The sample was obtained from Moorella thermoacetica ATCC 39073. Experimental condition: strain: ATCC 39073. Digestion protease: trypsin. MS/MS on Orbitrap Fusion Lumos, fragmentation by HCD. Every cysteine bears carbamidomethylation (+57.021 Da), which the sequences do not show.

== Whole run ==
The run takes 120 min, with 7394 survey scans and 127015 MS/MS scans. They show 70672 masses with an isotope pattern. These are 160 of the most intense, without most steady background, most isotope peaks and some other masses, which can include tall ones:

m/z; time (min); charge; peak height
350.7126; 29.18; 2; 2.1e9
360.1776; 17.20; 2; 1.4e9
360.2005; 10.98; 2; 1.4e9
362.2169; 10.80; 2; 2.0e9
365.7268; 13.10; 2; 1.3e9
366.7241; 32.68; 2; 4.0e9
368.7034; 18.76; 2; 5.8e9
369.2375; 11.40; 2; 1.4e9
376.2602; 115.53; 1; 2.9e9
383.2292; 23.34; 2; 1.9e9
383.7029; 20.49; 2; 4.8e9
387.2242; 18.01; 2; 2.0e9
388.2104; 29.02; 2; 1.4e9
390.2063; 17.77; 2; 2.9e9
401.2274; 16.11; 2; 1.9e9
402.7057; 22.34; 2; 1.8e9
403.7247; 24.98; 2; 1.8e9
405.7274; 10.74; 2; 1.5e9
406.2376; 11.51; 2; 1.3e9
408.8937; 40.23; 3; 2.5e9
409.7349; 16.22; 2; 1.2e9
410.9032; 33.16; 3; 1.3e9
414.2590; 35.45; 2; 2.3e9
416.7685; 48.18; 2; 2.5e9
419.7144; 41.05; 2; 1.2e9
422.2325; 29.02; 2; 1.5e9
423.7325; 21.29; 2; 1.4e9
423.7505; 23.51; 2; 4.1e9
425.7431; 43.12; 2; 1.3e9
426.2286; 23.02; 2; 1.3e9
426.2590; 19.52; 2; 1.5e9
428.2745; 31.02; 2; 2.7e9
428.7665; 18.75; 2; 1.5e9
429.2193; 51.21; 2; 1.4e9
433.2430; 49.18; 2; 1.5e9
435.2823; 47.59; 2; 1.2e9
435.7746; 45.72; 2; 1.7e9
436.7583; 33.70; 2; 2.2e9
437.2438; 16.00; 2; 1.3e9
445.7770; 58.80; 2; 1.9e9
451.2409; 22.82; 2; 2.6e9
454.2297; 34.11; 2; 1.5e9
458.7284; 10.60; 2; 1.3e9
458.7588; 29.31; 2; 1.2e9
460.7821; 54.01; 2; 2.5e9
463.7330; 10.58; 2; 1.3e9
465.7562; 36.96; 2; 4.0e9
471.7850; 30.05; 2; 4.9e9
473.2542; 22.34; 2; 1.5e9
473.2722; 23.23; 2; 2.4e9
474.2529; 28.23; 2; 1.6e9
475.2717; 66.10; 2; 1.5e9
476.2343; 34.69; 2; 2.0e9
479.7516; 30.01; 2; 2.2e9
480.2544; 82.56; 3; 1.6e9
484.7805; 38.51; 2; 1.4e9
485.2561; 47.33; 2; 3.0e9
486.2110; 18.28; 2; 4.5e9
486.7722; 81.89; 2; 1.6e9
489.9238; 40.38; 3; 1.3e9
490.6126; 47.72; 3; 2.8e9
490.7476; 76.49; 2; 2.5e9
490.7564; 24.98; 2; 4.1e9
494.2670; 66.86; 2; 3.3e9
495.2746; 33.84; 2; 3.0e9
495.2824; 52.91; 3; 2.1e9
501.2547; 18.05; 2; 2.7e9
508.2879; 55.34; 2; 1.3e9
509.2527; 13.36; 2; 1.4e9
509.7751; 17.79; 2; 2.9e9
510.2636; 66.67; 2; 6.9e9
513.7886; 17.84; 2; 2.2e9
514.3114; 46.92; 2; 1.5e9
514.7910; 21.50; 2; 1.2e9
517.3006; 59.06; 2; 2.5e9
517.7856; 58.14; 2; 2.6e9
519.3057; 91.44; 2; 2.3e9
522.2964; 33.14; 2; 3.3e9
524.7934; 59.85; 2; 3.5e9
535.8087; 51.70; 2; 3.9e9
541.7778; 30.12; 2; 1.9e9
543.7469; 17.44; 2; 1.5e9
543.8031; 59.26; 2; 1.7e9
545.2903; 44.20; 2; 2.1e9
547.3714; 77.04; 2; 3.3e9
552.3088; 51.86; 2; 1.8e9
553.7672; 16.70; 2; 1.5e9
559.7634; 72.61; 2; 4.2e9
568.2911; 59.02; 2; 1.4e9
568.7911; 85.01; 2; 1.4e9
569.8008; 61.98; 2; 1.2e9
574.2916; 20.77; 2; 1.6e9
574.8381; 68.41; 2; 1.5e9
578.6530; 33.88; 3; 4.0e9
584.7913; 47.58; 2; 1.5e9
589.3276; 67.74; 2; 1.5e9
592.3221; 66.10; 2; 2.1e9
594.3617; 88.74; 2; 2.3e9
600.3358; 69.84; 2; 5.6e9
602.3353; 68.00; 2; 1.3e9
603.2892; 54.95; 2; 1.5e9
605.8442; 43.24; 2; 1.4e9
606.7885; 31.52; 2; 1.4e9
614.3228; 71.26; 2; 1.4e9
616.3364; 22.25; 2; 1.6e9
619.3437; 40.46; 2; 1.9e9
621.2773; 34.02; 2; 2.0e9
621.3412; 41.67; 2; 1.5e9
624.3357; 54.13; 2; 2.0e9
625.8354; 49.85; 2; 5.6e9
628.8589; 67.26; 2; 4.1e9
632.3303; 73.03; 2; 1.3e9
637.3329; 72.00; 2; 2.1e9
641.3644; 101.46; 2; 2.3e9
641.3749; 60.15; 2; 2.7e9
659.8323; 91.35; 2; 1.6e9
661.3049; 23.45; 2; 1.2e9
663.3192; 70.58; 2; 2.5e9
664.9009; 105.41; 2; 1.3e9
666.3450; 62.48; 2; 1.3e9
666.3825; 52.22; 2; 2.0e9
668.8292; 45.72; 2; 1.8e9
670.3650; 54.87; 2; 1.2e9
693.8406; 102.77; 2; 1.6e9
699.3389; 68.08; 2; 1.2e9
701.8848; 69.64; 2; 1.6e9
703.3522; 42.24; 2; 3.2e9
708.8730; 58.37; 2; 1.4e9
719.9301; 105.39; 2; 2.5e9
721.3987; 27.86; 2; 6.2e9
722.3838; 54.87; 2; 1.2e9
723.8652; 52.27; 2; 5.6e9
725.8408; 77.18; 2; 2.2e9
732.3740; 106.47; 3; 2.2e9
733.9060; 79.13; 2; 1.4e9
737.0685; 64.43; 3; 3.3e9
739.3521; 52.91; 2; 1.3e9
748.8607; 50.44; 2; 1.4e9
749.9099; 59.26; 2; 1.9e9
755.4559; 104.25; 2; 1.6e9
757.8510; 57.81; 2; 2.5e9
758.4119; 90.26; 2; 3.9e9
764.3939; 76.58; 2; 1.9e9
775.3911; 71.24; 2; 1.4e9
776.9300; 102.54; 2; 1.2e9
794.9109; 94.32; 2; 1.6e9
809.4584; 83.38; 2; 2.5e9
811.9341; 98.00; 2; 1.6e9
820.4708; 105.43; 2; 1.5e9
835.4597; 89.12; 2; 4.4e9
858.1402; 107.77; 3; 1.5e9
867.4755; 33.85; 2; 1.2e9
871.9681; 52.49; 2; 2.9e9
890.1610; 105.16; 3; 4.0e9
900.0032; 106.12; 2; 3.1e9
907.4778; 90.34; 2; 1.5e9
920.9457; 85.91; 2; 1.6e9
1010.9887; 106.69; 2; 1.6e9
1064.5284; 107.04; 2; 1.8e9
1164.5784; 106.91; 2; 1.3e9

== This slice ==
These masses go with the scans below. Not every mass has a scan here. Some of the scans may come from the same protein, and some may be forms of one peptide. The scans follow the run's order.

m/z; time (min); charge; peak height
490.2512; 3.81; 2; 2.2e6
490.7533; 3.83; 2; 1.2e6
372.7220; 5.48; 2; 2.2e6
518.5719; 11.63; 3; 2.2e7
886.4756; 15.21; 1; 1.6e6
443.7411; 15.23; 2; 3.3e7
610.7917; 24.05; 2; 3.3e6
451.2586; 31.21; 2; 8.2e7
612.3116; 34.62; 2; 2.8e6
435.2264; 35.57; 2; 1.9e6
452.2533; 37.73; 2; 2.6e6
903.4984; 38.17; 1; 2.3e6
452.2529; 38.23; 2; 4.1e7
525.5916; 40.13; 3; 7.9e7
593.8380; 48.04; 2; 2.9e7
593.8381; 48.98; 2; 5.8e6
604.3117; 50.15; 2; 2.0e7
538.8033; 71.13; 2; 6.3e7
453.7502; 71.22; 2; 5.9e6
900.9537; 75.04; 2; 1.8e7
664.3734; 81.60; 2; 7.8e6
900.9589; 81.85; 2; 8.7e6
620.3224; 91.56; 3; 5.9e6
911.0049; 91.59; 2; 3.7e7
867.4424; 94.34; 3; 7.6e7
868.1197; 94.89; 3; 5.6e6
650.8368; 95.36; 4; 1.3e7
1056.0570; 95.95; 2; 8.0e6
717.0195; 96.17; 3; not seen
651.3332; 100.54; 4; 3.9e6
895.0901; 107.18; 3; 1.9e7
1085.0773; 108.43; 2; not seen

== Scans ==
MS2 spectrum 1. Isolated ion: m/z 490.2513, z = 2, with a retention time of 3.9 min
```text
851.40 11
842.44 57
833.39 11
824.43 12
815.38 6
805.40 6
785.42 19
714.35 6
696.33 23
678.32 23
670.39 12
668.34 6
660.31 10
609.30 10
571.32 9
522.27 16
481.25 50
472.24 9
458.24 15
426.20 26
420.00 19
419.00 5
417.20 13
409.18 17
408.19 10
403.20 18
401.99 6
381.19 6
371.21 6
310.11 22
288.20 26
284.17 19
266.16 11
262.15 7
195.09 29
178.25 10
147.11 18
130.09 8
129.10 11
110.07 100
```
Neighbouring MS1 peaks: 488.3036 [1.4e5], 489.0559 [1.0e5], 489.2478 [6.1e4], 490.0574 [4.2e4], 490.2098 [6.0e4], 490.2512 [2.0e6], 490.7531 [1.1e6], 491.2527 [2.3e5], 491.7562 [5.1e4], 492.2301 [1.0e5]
Identified fragments:
110.07,imm. H
129.10,y1-H2O
130.09,y1-NH3
147.11,y1
195.09,b2
266.16,y2-H2O
284.17,y2
310.11,b3
371.21,y3
408.19,b8-H2O 2+
409.18,b4
417.20,b8 2+
458.24,y4
481.25,precursor-H2O 2+
522.27,b5
571.32,y5
609.30,b6
670.39,y6
678.32,b7-H2O
696.33,b7
785.42,y7
805.40,a8
815.38,b8-H2O
824.43,y8-H2O
833.39,b8
842.44,y8
Peptide candidates: {"HGDVISSHK": 0.99}
Source protein: Pyruvate kinase (Moth_1867, Q2RHC2)

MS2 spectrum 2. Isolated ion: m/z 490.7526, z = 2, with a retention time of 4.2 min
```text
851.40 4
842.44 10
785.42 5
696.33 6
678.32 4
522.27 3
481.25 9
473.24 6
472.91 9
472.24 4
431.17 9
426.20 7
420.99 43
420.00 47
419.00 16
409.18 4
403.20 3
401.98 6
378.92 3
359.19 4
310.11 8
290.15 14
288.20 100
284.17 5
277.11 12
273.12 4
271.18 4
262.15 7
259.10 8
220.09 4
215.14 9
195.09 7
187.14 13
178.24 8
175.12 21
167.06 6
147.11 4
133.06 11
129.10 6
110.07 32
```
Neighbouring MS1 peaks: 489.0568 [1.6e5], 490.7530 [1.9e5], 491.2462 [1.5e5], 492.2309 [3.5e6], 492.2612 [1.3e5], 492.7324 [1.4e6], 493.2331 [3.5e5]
Identified fragments:
110.07,imm. H
129.10,y1-H2O
147.11,y1
195.09,b2
284.17,y2
310.11,b3
409.18,b4
481.25,precursor-H2O 2+
522.27,b5
678.32,b7-H2O
696.33,b7
785.42,y7
842.44,y8
Peptide candidates: {"HGDVISSHK with an M+1 precursor": 0.95}
Source protein: Pyruvate kinase (Moth_1867, Q2RHC2)

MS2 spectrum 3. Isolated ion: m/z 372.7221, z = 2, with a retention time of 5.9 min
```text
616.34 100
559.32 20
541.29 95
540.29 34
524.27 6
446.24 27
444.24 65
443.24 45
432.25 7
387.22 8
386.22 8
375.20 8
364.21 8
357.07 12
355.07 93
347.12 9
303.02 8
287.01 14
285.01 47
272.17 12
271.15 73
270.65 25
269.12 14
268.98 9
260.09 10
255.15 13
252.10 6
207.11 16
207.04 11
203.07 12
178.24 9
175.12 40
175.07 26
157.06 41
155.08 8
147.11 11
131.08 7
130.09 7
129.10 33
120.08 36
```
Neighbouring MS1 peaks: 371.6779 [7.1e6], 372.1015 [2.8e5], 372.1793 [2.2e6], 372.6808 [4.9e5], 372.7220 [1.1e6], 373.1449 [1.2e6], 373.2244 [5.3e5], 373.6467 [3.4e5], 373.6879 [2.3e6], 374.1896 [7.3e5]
Identified fragments:
175.12,y1
364.21,precursor-NH3 2+
375.20,y3
446.24,y4
559.32,y5
616.34,y6
Peptide candidates: {"KGLAAER": 0.99}
Source protein: Pyruvate kinase (Moth_1867, Q2RHC2)

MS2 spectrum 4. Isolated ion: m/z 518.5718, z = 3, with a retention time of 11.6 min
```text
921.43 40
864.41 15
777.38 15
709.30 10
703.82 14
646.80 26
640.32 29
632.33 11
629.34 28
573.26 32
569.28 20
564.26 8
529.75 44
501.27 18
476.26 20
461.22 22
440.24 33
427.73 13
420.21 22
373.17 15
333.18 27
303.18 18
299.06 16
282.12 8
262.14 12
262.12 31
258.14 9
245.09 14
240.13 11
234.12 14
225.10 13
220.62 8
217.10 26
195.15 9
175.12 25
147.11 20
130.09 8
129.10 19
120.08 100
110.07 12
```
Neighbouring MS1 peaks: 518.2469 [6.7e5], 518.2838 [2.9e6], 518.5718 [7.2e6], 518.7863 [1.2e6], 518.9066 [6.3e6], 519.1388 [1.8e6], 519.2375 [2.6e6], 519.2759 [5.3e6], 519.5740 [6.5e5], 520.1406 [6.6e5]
Identified fragments:
110.07,imm. H
120.08,imm. F
175.12,y1
220.62,y4 2+
225.10,int SH
234.12,a2
245.09,b2-NH3
262.12,b2
282.12,int SHG
303.18,y3
440.24,y4
461.22,y9 2+
529.75,y10 2+
564.26,y11-H2O 2+
569.28,y5
573.26,y11 2+
640.32,y6
646.80,y12 2+
703.82,y13 2+
777.38,y7
864.41,y8
921.43,y9
Peptide candidates: {"FNFSHGSHAEHGAR": 0.99}
Source protein: Pyruvate kinase (Moth_1867, Q2RHC2)

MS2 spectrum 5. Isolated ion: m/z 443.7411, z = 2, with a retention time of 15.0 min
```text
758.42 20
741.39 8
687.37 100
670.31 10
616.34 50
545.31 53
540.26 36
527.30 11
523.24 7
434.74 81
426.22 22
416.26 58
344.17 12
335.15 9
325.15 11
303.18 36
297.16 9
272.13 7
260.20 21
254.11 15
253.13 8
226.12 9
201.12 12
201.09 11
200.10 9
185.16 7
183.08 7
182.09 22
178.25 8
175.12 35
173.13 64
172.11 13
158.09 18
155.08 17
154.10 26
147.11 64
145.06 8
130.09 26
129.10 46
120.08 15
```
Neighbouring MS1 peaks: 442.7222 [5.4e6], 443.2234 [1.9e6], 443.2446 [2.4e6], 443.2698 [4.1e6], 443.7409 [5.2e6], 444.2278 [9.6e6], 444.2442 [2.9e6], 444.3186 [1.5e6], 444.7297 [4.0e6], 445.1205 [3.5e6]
Identified fragments:
158.09,y1-NH3
172.11,a2
175.12,y1
182.09,b2-H2O
183.08,b2-NH3
200.10,b2
201.09,int AE
253.13,b3-H2O
254.11,b3-NH3
272.13,int AAE
303.18,y3
325.15,b4-NH3
416.26,y4
434.74,precursor-H2O 2+
527.30,y5-H2O
545.31,y5
616.34,y6
741.39,y8-NH3
758.42,y8
Peptide candidates: {"QAAAELGAR": 0.99}
Source protein: Pyruvate kinase (Moth_1867, Q2RHC2)

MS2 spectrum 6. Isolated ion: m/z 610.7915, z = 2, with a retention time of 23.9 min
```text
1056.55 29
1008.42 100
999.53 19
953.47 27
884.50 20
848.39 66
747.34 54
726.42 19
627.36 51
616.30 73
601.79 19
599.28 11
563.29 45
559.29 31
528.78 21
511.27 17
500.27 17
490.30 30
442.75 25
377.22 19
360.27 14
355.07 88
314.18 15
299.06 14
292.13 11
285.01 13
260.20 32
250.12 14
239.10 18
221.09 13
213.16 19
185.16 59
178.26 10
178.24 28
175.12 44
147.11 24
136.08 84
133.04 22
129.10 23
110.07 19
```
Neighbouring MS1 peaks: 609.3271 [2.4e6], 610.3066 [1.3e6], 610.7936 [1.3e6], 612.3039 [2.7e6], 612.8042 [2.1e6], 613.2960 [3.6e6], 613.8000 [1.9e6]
Identified fragments:
133.04,imm. C(cam)
175.12,y1
185.16,a2
213.16,b2
559.29,y5
599.28,y6-NH3
616.30,y6
747.34,y7
848.39,y8
1008.42,y9
Peptide candidates: {"IVCTMGPASER": 0.99}
Source protein: Pyruvate kinase (Moth_1867, Q2RHC2)

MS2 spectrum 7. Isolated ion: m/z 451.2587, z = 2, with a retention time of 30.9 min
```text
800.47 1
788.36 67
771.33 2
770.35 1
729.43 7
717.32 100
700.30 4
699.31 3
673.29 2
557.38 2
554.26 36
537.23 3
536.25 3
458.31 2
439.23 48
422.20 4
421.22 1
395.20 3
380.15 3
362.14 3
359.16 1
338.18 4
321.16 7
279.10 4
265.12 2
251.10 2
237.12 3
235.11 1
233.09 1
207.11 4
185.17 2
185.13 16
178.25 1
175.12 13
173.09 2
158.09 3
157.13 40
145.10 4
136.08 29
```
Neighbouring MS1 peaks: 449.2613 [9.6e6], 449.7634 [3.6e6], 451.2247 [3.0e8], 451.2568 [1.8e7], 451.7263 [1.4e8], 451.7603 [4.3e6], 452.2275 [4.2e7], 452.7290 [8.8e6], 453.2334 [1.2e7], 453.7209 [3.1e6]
Identified fragments:
145.10,a2
158.09,y1-NH3
173.09,b2
175.12,y1
458.31,y4
557.38,y5
729.43,y7
800.47,y8
Peptide candidates: {"TAGDVLAVR": 0.90}
Source protein: Pyruvate kinase (Moth_1867, Q2RHC2)
Likely also present: LAYDTYR (2+, m/z 451.22): b2 185.13, y2 338.18, y3 439.23, y4 554.26, y5 717.32, y6 788.36

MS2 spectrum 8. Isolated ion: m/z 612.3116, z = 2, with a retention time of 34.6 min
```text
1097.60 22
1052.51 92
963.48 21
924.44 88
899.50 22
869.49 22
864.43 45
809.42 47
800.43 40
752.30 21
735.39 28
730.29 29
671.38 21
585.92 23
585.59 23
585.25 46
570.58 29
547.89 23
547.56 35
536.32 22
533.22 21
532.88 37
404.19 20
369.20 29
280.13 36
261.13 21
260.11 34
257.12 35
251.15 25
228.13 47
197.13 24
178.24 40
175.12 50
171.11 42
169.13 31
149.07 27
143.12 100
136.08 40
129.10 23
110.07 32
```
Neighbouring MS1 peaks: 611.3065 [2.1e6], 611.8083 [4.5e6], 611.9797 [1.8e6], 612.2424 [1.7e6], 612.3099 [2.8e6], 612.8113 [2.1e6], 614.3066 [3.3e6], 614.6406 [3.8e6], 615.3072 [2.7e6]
Identified fragments:
136.08,imm. Y
175.12,y1
261.13,b2
671.38,y7-CH4SO
735.39,y7
800.43,y8-CH4SO
864.43,y8
899.50,y9-CH4SO
Peptide candidates: {"YPVEAVATM[Oxidation]AR": 0.90}
Source protein: Pyruvate kinase (Moth_1867, Q2RHC2)

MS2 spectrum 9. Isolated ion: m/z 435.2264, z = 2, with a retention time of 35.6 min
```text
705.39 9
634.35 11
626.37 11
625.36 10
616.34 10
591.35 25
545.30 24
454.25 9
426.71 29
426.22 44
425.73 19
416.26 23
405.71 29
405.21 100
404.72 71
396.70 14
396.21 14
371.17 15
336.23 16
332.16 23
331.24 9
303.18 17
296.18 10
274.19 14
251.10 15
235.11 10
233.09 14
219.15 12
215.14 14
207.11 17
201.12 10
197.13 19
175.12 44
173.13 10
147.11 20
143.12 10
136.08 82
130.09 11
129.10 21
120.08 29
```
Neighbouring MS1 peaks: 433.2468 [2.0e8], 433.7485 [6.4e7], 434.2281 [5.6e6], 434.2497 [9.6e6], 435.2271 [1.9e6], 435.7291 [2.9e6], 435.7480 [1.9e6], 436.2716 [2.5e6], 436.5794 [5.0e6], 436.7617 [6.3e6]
Compared with scan 5, the neutral mass is about 17.03 Da lighter. Shared peaks include scan 5's y1, y3, y4, y5 and y6.
Identified fragments:
175.12,y1
303.18,y3
416.26,y4
426.22,precursor-H2O 2+
426.71,precursor-NH3 2+
545.30,y5
616.34,y6
Peptide candidates: {"[Gln->pyro-Glu]-QAAAELGAR": 0.85}
Source protein: Pyruvate kinase (Moth_1867, Q2RHC2)

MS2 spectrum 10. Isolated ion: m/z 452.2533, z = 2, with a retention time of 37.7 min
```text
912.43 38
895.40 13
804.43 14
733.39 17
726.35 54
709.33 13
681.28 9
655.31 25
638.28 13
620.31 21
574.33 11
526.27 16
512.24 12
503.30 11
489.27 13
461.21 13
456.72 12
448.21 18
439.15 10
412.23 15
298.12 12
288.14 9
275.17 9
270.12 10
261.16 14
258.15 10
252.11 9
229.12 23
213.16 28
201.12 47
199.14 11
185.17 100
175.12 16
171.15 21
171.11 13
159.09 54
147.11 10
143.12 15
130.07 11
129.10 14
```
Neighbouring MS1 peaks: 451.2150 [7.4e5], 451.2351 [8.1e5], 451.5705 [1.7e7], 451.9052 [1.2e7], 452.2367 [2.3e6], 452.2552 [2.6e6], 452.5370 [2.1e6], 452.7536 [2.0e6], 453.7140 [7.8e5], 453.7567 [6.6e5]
Identified fragments:
129.10,y1-H2O
143.12,a2
147.11,y1
171.11,b2
261.16,y2
489.27,y4
620.31,y5
733.39,y6
804.43,y7
Peptide candidates: {"VALMLDNK": 0.90}
Source protein: Pyruvate kinase (Moth_1867, Q2RHC2)
Likely also present: LVVEWAENHQK (3+, m/z 451.57): b2 213.16, y2 275.17, y3 412.23, y4 526.27, y5 655.31, y6 726.35, y7 912.43

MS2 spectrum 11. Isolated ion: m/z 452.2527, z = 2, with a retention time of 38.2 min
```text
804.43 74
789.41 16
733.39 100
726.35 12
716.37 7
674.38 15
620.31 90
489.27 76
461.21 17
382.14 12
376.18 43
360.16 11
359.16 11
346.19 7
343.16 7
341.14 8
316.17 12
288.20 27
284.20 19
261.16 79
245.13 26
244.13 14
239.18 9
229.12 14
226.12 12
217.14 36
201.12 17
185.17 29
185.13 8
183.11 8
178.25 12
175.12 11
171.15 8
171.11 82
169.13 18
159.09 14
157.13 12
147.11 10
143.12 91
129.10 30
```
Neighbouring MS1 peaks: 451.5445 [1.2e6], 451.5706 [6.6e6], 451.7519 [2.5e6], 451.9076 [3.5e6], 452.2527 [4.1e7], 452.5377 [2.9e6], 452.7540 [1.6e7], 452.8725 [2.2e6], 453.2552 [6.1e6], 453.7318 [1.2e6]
The same precursor as scan 10 and at about the same time. Recurring here: scan 10's b2, y1, y2, y4, y5, y6 and y7.
Identified fragments:
129.10,y1-H2O
143.12,a2
147.11,y1
157.13,int AL-CO
171.11,b2
185.13,int AL
201.12,int LD-CO
217.14,int LM-CO
229.12,int LD
244.13,y2-NH3
245.13,int LM
261.16,y2
284.20,b3
316.17,int ALM
343.16,int LDN
359.16,y3-NH3
360.16,int MLD
376.18,y3
489.27,y4
620.31,y5
716.37,y6-NH3
733.39,y6
804.43,y7
Peptide candidates: {"VALMLDNK": 0.99}
Source protein: Pyruvate kinase (Moth_1867, Q2RHC2)

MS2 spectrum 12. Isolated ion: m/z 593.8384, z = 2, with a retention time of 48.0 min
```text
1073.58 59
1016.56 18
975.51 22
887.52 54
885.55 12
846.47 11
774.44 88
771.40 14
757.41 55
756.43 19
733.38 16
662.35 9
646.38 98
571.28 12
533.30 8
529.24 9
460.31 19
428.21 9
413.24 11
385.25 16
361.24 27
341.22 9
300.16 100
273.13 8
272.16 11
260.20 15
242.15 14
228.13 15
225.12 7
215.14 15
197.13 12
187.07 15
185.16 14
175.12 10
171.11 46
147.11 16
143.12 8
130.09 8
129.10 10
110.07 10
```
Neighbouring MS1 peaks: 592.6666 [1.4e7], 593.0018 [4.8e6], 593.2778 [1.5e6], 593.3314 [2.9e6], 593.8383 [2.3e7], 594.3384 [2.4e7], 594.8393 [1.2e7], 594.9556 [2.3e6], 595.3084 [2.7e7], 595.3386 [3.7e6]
Identified fragments:
129.10,y1-H2O
130.09,y1-NH3
143.12,a2
147.11,y1
171.11,b2
187.07,int GE
197.13,int TL-H2O
215.14,int TL
242.15,int IQ
260.20,y2
272.16,a3
300.16,b3
361.24,y3
385.25,a4
413.24,b4
428.21,int GEIQ
460.31,y4
646.38,y6
756.43,y7-H2O
757.41,y7-NH3
774.44,y7
887.52,y8
1016.56,y9
1073.58,y10
Peptide candidates: {"LGEIQGEVTLK": 0.99}
Source protein: Pyruvate kinase (Moth_1867, Q2RHC2)
Likely also present: LVELAEGTSIR (2+, m/z 594.33): y1 175.12, y5 533.30, y6 662.35, y7 733.38, y8 846.47, y9 975.51

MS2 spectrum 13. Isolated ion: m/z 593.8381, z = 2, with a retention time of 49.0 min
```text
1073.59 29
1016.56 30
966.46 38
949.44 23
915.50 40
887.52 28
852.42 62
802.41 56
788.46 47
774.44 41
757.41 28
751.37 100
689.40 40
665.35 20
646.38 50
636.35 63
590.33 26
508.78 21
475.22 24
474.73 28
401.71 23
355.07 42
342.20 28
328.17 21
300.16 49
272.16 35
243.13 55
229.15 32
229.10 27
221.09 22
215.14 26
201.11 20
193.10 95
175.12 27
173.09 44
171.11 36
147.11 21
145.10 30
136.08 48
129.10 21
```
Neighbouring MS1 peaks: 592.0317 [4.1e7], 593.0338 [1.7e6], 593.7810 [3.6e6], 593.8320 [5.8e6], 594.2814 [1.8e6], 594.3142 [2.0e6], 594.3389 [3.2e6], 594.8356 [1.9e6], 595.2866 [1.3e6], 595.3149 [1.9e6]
Same precursor as scan 12. Recurring here: that scan's b2, b3, y1, y6, y7, y8, y9 and y10.
Identified fragments:
129.10,y1-H2O
147.11,y1
171.11,b2
272.16,a3
300.16,b3
508.78,y9 2+
646.38,y6
757.41,y7-NH3
774.44,y7
887.52,y8
1016.56,y9
1073.59,y10
Peptide candidates: {"LGEIQGEVTLK": 0.99}
Source protein: Pyruvate kinase (Moth_1867, Q2RHC2)
Likely also present: GYNTDGSGFLR (2+, m/z 593.78): y1 175.12, b2 221.09, y6 636.35, y7 751.37, y8 852.42, y9 966.46

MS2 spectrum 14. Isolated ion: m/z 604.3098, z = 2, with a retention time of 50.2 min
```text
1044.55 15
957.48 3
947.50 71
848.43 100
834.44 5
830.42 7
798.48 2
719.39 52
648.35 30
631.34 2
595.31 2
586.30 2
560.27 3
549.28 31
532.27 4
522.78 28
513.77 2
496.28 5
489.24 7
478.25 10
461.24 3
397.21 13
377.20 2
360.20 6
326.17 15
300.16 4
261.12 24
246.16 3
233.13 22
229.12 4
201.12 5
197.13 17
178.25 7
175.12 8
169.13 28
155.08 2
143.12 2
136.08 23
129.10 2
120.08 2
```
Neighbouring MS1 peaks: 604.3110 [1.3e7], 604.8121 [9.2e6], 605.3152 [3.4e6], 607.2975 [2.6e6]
Against scan 8, the neutral mass is about 16.00 Da lighter. Shared peaks include scan 8's b2 and y1. Moved by the same mass: scan 8's y7 to 719.39, y8 to 848.43.
Identified fragments:
136.08,imm. Y
169.13,int PV-CO
175.12,y1
197.13,int PV
201.12,int VE-CO
229.12,int VE
233.13,a2
246.16,y2
261.12,b2
300.16,int VEA
326.17,int PVE
360.20,b3
377.20,y3
397.21,int PVEA
478.25,y4
489.24,b4
496.28,int PVEAV
513.77,y10-H2O 2+
522.78,y10 2+
549.28,y5
560.27,b5
595.31,precursor-H2O 2+
648.35,y6
719.39,y7
830.42,y8-H2O
848.43,y8
947.50,y9
1044.55,y10
Peptide candidates: {"YPVEAVATMAR": 0.99}
Source protein: Pyruvate kinase (Moth_1867, Q2RHC2)

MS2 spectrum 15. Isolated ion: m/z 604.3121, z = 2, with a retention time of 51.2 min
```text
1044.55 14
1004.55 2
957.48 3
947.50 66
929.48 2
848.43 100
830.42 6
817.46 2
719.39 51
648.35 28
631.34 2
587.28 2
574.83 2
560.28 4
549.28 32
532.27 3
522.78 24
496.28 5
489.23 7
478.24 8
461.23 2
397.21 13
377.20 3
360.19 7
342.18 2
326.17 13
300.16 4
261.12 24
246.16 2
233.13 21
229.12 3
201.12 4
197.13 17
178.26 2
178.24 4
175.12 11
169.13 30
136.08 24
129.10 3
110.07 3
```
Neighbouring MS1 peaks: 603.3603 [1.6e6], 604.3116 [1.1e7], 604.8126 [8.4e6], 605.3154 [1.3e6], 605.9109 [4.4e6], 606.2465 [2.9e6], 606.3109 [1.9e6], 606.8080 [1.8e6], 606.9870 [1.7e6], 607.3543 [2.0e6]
Same precursor as scan 14. Recurring here: that scan's y4, y5, y6, y7, y8, y9, y10 and y10 2+.
Identified fragments:
136.08,imm. Y
169.13,int PV-CO
175.12,y1
197.13,int PV
233.13,a2
246.16,y2
261.12,b2
300.16,int VEA
326.17,int PVE
342.18,b3-H2O
360.19,b3
377.20,y3
397.21,int PVEA
478.24,y4
489.23,b4
496.28,int PVEAV
522.78,y10 2+
549.28,y5
560.28,b5
648.35,y6
719.39,y7
830.42,y8-H2O
848.43,y8
947.50,y9
1044.55,y10
Peptide candidates: {"YPVEAVATMAR": 0.99}
Source protein: Pyruvate kinase (Moth_1867, Q2RHC2)

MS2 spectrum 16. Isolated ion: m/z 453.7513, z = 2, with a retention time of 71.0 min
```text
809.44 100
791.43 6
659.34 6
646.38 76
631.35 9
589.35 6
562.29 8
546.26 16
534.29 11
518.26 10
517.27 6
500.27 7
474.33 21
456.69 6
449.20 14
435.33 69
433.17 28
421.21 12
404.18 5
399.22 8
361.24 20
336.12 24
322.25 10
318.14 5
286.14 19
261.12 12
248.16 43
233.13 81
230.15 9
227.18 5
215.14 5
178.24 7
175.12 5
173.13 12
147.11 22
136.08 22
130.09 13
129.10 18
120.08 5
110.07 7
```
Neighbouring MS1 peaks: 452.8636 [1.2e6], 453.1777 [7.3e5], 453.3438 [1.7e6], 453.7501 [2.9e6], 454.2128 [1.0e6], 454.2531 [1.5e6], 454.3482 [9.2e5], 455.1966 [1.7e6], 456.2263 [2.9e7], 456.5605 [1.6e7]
Identified fragments:
129.10,y1-H2O
130.09,y1-NH3
136.08,imm. Y
147.11,y1
215.14,int LT
227.18,int LL
230.15,y2-H2O
233.13,a2
248.16,y2
261.12,b2
286.14,int GDL
318.14,b3
336.12,int YGD
361.24,y3
399.22,int GDLL
433.17,b4
449.20,int YGDL
474.33,y4
518.26,a5
546.26,b5
589.35,y5
631.35,a6
646.38,y6
659.34,b6
791.43,y7-H2O
809.44,y7
Peptide candidates: {"PYGDLLTK": 0.99}
Source protein: Pyruvate kinase (Moth_1867, Q2RHC2)

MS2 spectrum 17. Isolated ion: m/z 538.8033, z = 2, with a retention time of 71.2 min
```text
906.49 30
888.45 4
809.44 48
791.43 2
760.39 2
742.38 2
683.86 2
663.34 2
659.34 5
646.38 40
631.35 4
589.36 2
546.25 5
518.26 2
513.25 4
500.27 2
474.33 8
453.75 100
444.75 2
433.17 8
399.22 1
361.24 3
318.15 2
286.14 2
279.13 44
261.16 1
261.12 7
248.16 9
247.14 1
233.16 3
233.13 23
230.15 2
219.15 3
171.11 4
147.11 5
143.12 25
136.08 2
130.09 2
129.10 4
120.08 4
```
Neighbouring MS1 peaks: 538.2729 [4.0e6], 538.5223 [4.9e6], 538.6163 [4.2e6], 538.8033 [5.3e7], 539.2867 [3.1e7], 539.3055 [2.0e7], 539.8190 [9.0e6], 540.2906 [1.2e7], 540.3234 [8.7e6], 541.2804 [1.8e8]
Compared with scan 16, the neutral mass is about 170.10 Da heavier. Shared peaks include scan 16's y1, y2, y3, y4, y5, y6 and y7.
Identified fragments:
129.10,y1-H2O
130.09,y1-NH3
136.08,imm. Y
143.12,a2
147.11,y1
171.11,b2
230.15,y2-H2O
233.13,int PY-CO
248.16,y2
261.12,int PY
286.14,int GDL
318.15,int PYG
361.24,y3
399.22,int GDLL
433.17,int PYGD
444.75,y8-H2O 2+
453.75,y8 2+
474.33,y4
546.25,int PYGDL
589.36,y5
646.38,y6
659.34,int PYGDLL
791.43,y7-H2O
809.44,y7
906.49,y8
Peptide candidates: {"GLPYGDLLTK": 0.99}
Source protein: Pyruvate kinase (Moth_1867, Q2RHC2)

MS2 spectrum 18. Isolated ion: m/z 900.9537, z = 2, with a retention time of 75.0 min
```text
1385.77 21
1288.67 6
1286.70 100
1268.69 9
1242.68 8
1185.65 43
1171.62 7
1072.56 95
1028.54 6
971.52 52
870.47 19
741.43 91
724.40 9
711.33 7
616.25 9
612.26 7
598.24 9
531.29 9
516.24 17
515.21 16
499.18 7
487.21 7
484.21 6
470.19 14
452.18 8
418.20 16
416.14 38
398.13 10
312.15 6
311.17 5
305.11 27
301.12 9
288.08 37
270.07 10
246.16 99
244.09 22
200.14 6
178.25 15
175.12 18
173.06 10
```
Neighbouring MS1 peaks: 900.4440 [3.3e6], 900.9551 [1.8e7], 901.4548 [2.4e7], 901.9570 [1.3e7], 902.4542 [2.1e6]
Identified fragments:
173.06,b2
175.12,y1
244.09,int DQ
246.16,y2
270.07,b3-H2O
288.08,b3
301.12,int GDQ
398.13,b4-H2O
416.14,b4
418.20,y4
487.21,a5
515.21,b5
531.29,y5
598.24,b6-H2O
711.33,b7-H2O
724.40,y7-NH3
741.43,y7
870.47,y8
971.52,y9
1072.56,y10
1185.65,y11
1268.69,y12-H2O
1286.70,y12
1385.77,y13
Peptide candidates: {"DGDQVTLTTEPIIGDAR": 0.99}
Source protein: Pyruvate kinase (Moth_1867, Q2RHC2)

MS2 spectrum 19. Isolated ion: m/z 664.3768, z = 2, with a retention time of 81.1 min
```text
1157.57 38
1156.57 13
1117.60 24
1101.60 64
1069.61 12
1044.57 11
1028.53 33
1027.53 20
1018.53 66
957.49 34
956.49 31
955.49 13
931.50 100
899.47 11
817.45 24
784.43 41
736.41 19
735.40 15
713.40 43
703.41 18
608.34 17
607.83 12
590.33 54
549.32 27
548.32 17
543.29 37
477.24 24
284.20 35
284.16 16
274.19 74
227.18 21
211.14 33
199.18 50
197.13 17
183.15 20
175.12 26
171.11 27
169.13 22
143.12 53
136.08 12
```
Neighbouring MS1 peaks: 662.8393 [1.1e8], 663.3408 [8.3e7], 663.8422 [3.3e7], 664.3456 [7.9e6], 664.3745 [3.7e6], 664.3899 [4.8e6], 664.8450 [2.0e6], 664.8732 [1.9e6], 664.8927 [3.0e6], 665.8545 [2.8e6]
Identified fragments:
175.12,y1
183.15,a2
211.14,b2
274.19,y2
284.16,int PVS
543.29,y5
607.83,y12 2+
713.40,y7
784.43,y8
931.50,y9
1018.53,y10
1117.60,y11
Peptide candidates: {"LPVSFAGLPGDVR": 0.90}
Source protein: Pyruvate kinase (Moth_1867, Q2RHC2)

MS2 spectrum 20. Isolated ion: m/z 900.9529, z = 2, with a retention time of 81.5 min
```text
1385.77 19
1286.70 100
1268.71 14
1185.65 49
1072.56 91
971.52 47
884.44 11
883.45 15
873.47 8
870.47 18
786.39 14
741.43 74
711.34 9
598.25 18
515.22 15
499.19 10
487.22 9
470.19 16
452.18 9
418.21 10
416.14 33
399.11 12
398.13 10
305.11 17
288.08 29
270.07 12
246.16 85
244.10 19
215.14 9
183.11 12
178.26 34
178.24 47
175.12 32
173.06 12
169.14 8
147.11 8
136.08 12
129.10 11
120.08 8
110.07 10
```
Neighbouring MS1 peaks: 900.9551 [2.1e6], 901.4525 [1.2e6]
Same precursor as scan 18, but 6 min later. The peaks in common include scan 18's y4, y7, y8, y9, y10, y11, y12 and y13.
Identified fragments:
173.06,b2
175.12,y1
215.14,int TL
244.10,int DQ
246.16,y2
270.07,b3-H2O
288.08,b3
398.13,b4-H2O
399.11,b4-NH3
416.14,b4
418.21,y4
487.22,a5
515.22,b5
598.25,b6-H2O
711.34,b7-H2O
741.43,y7
870.47,y8
971.52,y9
1072.56,y10
1185.65,y11
1268.71,y12-H2O
1286.70,y12
1385.77,y13
Peptide candidates: {"DGDQVTLTTEPIIGDAR": 0.99}
Source protein: Pyruvate kinase (Moth_1867, Q2RHC2)

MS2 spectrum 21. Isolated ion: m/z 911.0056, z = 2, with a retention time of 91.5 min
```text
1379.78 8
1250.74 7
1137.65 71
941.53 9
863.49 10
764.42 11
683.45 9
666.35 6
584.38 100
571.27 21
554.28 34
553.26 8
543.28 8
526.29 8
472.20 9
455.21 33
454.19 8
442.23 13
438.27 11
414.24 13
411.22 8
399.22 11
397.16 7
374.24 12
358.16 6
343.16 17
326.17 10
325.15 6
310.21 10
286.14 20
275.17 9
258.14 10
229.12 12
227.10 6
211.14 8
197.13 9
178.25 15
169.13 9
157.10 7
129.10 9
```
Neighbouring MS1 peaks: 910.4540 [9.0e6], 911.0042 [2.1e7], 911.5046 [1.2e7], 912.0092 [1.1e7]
Identified fragments:
129.10,y1-H2O
157.10,int GV
169.13,int PV-CO
197.13,int PV
211.14,int IP
229.12,int DL
258.14,a3
275.17,y2
286.14,b3
310.21,int IPV
325.15,b4-H2O
326.17,int PVE
343.16,b4
358.16,int VEE
374.24,y3
399.22,int LGVE
414.24,a5
438.27,int PLVQ
442.23,b5
455.21,int PVEE
543.28,a6
553.26,b6-H2O
554.28,int PVEEV
571.27,b6
584.38,y5
666.35,b7-H2O
683.45,y6
941.53,y8
1137.65,y10
1250.74,y11
1379.78,y12
Peptide candidates: {"GDLGVEIPVEEVPLVQK": 0.99}
Source protein: Pyruvate kinase (Moth_1867, Q2RHC2)

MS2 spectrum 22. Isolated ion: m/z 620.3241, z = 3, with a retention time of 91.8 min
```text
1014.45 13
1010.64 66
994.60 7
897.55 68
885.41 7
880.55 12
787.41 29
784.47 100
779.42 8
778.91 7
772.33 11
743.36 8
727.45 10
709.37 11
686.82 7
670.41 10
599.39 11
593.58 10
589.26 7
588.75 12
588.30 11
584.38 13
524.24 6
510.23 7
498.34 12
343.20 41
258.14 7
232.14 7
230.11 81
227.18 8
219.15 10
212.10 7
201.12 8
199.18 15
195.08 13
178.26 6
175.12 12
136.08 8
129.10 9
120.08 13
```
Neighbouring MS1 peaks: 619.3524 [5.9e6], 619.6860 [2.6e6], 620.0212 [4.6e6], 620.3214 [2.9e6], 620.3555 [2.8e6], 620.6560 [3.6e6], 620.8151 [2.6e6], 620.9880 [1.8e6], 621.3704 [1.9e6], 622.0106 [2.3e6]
Identified fragments:
129.10,y1-H2O
258.14,a3
584.38,y5
588.30,y10 2+
709.37,y12 2+
778.91,y14-NH3 2+
787.41,y14 2+
Peptide candidates: {"GDLGVEIPVEEVPLVQK with a potassium ion in place of a proton (+37.956 Da) (unlocalised)": 0.40}
Source protein: Pyruvate kinase (Moth_1867, Q2RHC2), if the peptide is right

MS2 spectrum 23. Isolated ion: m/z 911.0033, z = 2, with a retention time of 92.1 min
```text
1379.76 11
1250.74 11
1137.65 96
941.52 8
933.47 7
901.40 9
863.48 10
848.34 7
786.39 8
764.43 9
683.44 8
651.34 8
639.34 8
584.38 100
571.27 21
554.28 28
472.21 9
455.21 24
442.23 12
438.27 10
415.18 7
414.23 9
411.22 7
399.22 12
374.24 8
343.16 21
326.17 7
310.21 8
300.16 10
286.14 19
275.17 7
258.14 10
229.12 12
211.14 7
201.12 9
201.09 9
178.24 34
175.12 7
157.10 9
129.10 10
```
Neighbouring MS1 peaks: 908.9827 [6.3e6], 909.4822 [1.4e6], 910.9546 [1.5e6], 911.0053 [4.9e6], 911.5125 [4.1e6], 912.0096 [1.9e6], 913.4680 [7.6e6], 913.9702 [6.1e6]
Same precursor as scan 21. Recurring here: scan 21's y2, y3, y5, y6, y8, y10, y11 and y12.
Identified fragments:
129.10,y1-H2O
157.10,int GV
201.12,int DL-CO
211.14,int IP
229.12,int DL
258.14,a3
275.17,y2
286.14,b3
310.21,int IPV
326.17,int PVE
343.16,b4
374.24,y3
399.22,int LGVE
414.23,a5
438.27,int PLVQ
442.23,b5
455.21,int PVEE
554.28,int PVEEV
571.27,b6
584.38,y5
651.34,int PVEEVP
683.44,y6
941.52,y8
1137.65,y10
1250.74,y11
1379.76,y12
Peptide candidates: {"GDLGVEIPVEEVPLVQK": 0.99}
Source protein: Pyruvate kinase (Moth_1867, Q2RHC2)

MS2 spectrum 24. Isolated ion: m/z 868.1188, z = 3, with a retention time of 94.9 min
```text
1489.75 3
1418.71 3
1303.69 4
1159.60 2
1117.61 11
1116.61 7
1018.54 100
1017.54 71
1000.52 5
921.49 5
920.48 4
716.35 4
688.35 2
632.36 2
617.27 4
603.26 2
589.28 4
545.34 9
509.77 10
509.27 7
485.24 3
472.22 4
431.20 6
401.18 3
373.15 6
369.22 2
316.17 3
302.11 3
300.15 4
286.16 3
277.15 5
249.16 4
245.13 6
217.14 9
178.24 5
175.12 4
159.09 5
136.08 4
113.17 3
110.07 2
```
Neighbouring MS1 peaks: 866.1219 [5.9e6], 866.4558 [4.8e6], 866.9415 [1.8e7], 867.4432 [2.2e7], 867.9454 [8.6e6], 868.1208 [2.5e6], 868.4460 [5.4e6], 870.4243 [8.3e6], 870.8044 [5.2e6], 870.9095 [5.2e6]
Identified fragments: nothing assigned
Peptide candidates: none found

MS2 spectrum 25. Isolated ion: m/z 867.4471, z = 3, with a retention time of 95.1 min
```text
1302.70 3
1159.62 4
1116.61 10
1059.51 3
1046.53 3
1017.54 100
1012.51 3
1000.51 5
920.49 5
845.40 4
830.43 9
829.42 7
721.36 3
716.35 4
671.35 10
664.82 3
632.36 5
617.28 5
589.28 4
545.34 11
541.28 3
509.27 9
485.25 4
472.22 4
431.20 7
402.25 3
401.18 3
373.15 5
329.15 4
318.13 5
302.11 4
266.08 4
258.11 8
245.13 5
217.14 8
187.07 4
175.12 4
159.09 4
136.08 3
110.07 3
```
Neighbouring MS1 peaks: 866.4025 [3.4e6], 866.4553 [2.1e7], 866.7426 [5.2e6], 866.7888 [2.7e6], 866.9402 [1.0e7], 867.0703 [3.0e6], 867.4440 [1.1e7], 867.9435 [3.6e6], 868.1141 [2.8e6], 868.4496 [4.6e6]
Identified fragments:
110.07,imm. H
175.12,y1
632.36,y6
664.82,b12 2+
721.36,b7
1046.53,y10
1159.62,y11
Peptide candidates: {"IENHAGVNNIHEILEVADGVMVAR": 0.90}
Source protein: Pyruvate kinase (Moth_1867, Q2RHC2)
Likely also present: MLADWVPPYDATVVR (2+, m/z 866.94): b2 245.13, b4 431.20, y5 545.34, b5 617.28, b6 716.35, y8 920.49, y9 1017.54, y10 1116.61

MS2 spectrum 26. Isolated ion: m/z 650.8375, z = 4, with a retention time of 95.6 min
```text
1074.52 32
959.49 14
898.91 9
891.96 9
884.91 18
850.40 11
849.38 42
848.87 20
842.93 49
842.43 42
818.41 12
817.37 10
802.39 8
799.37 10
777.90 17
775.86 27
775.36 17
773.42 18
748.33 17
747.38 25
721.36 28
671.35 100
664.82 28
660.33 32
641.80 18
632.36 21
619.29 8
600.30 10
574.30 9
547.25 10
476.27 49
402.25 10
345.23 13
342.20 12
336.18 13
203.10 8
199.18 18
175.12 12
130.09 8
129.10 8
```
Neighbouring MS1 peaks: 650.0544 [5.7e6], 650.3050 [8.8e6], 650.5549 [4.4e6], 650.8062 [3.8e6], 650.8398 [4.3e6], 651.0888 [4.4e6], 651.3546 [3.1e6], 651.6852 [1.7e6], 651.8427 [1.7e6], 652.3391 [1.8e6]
Same neutral mass as scan 25, at another charge. Recurring here: scan 25's b7, b12 2+, y1 and y6.
Identified fragments:
175.12,y1
345.23,y3
476.27,y4
600.30,b11 2+
632.36,y6
664.82,b12 2+
721.36,b7
747.38,y7
777.90,b14 2+
818.41,y8
842.43,b15 2+
842.93,b15 2+ iso1
891.96,b16 2+
Peptide candidates: {"IENHAGVNNIHEILEVADGVMVAR": 0.90}
Source protein: Pyruvate kinase (Moth_1867, Q2RHC2)
Likely also present: LLDWILEENR (2+, m/z 650.85): b3 342.20, y4 547.25, y5 660.33, y6 773.42, y7 959.49, y8 1074.52

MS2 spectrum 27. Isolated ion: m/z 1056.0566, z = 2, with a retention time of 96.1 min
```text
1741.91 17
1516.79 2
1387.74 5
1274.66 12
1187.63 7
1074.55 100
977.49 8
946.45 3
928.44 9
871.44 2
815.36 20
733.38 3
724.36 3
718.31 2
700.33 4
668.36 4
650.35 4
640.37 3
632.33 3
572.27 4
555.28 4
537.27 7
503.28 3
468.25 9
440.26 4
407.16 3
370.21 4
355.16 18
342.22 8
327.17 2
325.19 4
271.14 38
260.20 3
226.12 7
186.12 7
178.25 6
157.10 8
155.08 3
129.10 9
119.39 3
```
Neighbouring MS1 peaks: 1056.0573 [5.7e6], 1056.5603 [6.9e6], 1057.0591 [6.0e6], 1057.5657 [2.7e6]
Identified fragments:
129.10,a2
155.08,int PG
157.10,b2
226.12,int PGA
260.20,y2
271.14,b3
325.19,int VPGA
342.22,a4
355.16,int PGAE
370.21,b4
468.25,int PGAEI
503.28,y4
555.28,int PGAEIS
572.27,int PPFTE
632.33,y5
700.33,int PPFTEQ
718.31,int PFTEQD
724.36,b8
733.38,y6
871.44,y16 2+
977.49,y8
1074.55,y9
1187.63,y10
1274.66,y11
1387.74,y12
1516.79,y13
1741.91,y16
Peptide candidates: {"GVNVPGAEISLPPFTEQDIK": 0.99}
Source protein: Pyruvate kinase (Moth_1867, Q2RHC2)

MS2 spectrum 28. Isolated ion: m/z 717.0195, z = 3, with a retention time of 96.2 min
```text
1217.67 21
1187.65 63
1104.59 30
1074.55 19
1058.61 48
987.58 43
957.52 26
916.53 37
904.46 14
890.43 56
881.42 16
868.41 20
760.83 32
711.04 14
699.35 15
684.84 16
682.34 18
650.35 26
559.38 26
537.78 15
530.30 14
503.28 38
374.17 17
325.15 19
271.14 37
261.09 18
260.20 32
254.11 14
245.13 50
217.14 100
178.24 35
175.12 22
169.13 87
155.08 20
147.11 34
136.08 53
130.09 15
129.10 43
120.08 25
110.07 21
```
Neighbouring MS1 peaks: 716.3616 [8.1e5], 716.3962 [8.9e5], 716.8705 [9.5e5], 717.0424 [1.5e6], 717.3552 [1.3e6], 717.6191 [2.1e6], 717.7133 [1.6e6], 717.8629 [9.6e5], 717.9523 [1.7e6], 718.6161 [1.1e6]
Identified fragments:
120.08,imm. F
129.10,a2
130.09,y1-NH3
147.11,y1
254.11,b3-NH3
260.20,y2
271.14,b3
503.28,y4
537.78,y9 2+
881.42,y16-H2O 2+
890.43,y16 2+
1074.55,y9
Peptide candidates: {"GVNVPGAEISLPPFTEQDIK, carrying a calcium ion in place of two protons (+37.947 Da) at an undetermined site": 0.40}
Source protein: Pyruvate kinase (Moth_1867, Q2RHC2), if the peptide is right

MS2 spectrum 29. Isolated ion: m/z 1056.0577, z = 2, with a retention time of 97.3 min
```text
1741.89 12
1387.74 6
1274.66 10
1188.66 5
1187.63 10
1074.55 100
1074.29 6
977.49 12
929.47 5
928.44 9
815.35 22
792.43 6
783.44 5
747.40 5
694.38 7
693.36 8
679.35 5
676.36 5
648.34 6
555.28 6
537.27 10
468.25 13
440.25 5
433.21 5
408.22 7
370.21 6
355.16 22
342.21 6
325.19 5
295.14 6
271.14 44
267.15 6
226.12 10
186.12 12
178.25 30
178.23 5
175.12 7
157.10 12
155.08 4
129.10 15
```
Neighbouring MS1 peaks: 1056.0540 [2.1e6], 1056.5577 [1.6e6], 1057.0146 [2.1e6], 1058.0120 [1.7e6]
The same precursor as scan 27. The peaks in common include scan 27's b3, b4, y8, y9, y10, y11, y12 and y16.
Identified fragments:
129.10,a2
155.08,int PG
157.10,b2
226.12,int PGA
271.14,b3
325.19,int VPGA
342.21,a4
355.16,int PGAE
370.21,b4
468.25,int PGAEI
555.28,int PGAEIS
694.38,y12 2+
977.49,y8
1074.55,y9
1187.63,y10
1274.66,y11
1387.74,y12
1741.89,y16
Peptide candidates: {"GVNVPGAEISLPPFTEQDIK": 0.90}
Source protein: Pyruvate kinase (Moth_1867, Q2RHC2)

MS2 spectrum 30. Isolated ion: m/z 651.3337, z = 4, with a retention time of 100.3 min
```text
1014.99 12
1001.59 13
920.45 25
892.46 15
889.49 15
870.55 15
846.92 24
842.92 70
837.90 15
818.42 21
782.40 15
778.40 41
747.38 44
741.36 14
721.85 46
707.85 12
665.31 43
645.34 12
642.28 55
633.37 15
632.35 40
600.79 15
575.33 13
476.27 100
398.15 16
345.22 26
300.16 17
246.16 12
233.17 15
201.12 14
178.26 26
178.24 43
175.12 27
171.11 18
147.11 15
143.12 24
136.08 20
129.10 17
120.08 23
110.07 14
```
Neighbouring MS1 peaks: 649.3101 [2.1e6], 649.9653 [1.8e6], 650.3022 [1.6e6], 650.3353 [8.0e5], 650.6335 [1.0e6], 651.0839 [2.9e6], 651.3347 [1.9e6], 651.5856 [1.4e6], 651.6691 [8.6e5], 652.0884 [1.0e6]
Identified fragments:
110.07,imm. H
143.12,int VA-CO
171.11,int VA
175.12,y1
246.16,y2
300.16,int EVA
345.22,y3
476.27,y4
575.33,y5
600.79,b11 2+
632.35,y6
665.31,b12 2+
721.85,b13 2+
747.38,y7
778.40,b14 2+
818.42,y8
842.92,b15 2+
892.46,b16 2+
Peptide candidates: {"IENHAGVN[Deamidated]NIHEILEVADGVMVAR with an M+1 precursor": 0.30, "IEN[Deamidated]HAGVNNIHEILEVADGVMVAR with an M+1 precursor": 0.30, "IENHAGVNN[Deamidated]IHEILEVADGVMVAR with an M+1 precursor": 0.25}
Source protein: Pyruvate kinase (Moth_1867, Q2RHC2)

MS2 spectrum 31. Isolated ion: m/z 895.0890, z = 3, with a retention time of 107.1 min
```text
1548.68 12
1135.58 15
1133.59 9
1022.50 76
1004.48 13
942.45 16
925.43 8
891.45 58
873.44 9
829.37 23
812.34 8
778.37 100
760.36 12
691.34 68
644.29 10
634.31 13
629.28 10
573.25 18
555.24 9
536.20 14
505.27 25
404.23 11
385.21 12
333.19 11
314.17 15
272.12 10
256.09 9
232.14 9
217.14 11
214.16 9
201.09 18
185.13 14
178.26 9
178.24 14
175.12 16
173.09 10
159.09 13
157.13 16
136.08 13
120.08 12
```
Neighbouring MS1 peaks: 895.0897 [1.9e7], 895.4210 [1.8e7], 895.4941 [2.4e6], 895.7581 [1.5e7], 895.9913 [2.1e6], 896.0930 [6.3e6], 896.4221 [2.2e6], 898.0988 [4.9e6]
Identified fragments:
120.08,imm. F
157.13,int AI-CO
173.09,a2
175.12,y1
185.13,int AI
201.09,b2
232.14,y2
272.12,b3
333.19,y3
404.23,y4
505.27,y5
555.24,b6-H2O
573.25,b6
634.31,y6
644.29,b7
691.34,y7
760.36,y8-H2O
778.37,y8
812.34,b9-NH3
829.37,b9
873.44,y9-H2O
891.45,y9
925.43,b10-NH3
942.45,b10
1004.48,y10-H2O
1022.50,y10
1135.58,y11
1548.68,b16
Peptide candidates: {"AEASDVANAIFDGTDAIMLSGETATGR": 0.99}
Source protein: Pyruvate kinase (Moth_1867, Q2RHC2)

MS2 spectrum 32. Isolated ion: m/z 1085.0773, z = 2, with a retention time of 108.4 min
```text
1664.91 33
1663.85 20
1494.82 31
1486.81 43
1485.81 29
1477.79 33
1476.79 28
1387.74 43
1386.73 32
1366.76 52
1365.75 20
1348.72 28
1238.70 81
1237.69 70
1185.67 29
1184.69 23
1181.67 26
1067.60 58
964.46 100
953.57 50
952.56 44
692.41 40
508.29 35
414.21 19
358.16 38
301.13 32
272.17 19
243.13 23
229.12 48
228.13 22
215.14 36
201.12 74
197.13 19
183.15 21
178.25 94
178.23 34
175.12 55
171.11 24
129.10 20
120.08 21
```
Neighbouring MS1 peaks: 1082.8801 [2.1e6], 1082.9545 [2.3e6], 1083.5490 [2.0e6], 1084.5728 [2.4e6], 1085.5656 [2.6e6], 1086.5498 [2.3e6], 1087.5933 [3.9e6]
Identified fragments:
120.08,imm. F
175.12,y1
201.12,a2
229.12,b2
358.16,b3
508.29,y4
692.41,y6
952.56,y8
953.57,y8 iso1
1067.60,y9
1237.69,y11
1238.70,y11 iso1
1348.72,y12-NH3
1365.75,y12
1476.79,y13-NH3
1477.79,y13-NH3 iso1
Peptide candidates: {"DLEFGLQQGIDFIALSFVR with an M+1 precursor": 0.98}
Source protein: Pyruvate kinase (Moth_1867, Q2RHC2)

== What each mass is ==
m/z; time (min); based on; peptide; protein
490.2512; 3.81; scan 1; HGDVISSHK; Pyruvate kinase (Q2RHC2)
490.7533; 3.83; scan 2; HGDVISSHK with an M+1 precursor; Pyruvate kinase (Q2RHC2)
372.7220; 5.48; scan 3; KGLAAER; Pyruvate kinase (Q2RHC2)
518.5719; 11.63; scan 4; FNFSHGSHAEHGAR; Pyruvate kinase (Q2RHC2)
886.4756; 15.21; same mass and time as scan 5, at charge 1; QAAAELGAR; Pyruvate kinase (Q2RHC2)
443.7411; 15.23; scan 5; QAAAELGAR; Pyruvate kinase (Q2RHC2)
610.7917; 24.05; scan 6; IVCTMGPASER; Pyruvate kinase (Q2RHC2)
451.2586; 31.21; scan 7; TAGDVLAVR; Pyruvate kinase (Q2RHC2)
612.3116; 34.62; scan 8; YPVEAVATM[Oxidation]AR; Pyruvate kinase (Q2RHC2)
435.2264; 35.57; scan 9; [Gln->pyro-Glu]-QAAAELGAR; Pyruvate kinase (Q2RHC2)
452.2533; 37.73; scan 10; VALMLDNK; Pyruvate kinase (Q2RHC2)
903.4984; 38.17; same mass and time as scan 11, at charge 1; VALMLDNK; Pyruvate kinase (Q2RHC2)
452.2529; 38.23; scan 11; VALMLDNK; Pyruvate kinase (Q2RHC2)
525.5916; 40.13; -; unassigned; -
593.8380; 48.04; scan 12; LGEIQGEVTLK; Pyruvate kinase (Q2RHC2)
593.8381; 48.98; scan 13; LGEIQGEVTLK; Pyruvate kinase (Q2RHC2)
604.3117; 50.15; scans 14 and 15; YPVEAVATMAR; Pyruvate kinase (Q2RHC2)
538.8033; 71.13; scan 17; GLPYGDLLTK; Pyruvate kinase (Q2RHC2)
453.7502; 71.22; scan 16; PYGDLLTK; Pyruvate kinase (Q2RHC2)
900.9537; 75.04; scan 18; DGDQVTLTTEPIIGDAR; Pyruvate kinase (Q2RHC2)
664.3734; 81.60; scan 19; LPVSFAGLPGDVR; Pyruvate kinase (Q2RHC2)
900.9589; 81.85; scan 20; DGDQVTLTTEPIIGDAR; Pyruvate kinase (Q2RHC2)
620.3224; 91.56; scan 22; GDLGVEIPVEEVPLVQK plus a potassium ion in place of a proton (+37.956 Da), site not determined (only a guess); Pyruvate kinase (Q2RHC2), if the peptide is right
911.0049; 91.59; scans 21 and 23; GDLGVEIPVEEVPLVQK; Pyruvate kinase (Q2RHC2)
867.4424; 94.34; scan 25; IENHAGVNNIHEILEVADGVMVAR; Pyruvate kinase (Q2RHC2)
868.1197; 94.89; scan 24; unassigned; -
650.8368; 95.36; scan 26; IENHAGVNNIHEILEVADGVMVAR; Pyruvate kinase (Q2RHC2)
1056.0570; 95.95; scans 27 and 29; GVNVPGAEISLPPFTEQDIK; Pyruvate kinase (Q2RHC2)
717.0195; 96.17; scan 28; GVNVPGAEISLPPFTEQDIK and a calcium ion in place of two protons (+37.947 Da), position not fixed by the fragments (only a guess); Pyruvate kinase (Q2RHC2), if the peptide is right
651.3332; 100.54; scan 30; IENHAGVN[Deamidated]NIHEILEVADGVMVAR with an M+1 precursor (uncertain); Pyruvate kinase (Q2RHC2)
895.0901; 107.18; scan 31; AEASDVANAIFDGTDAIMLSGETATGR; Pyruvate kinase (Q2RHC2)
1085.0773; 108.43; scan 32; DLEFGLQQGIDFIALSFVR with an M+1 precursor; Pyruvate kinase (Q2RHC2)

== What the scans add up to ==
- Scans 1, 2, 3, 4, 5, 6, 7, 8, 9, 10, 11, 12, 13, 14, 15, 16, 17, 18, 19, 20, 21, 23, 25, 26, 27, 29, 30, 31 and 32: 18 peptides of Pyruvate kinase (Moth_1867, Q2RHC2). These scans cover residues 6-16, 33-46, 52-68, 74-101, 103-115, 145-201, 217-257, 289-326 and 334-350 of its 582 residues. Scans 22 and 28 may belong here too.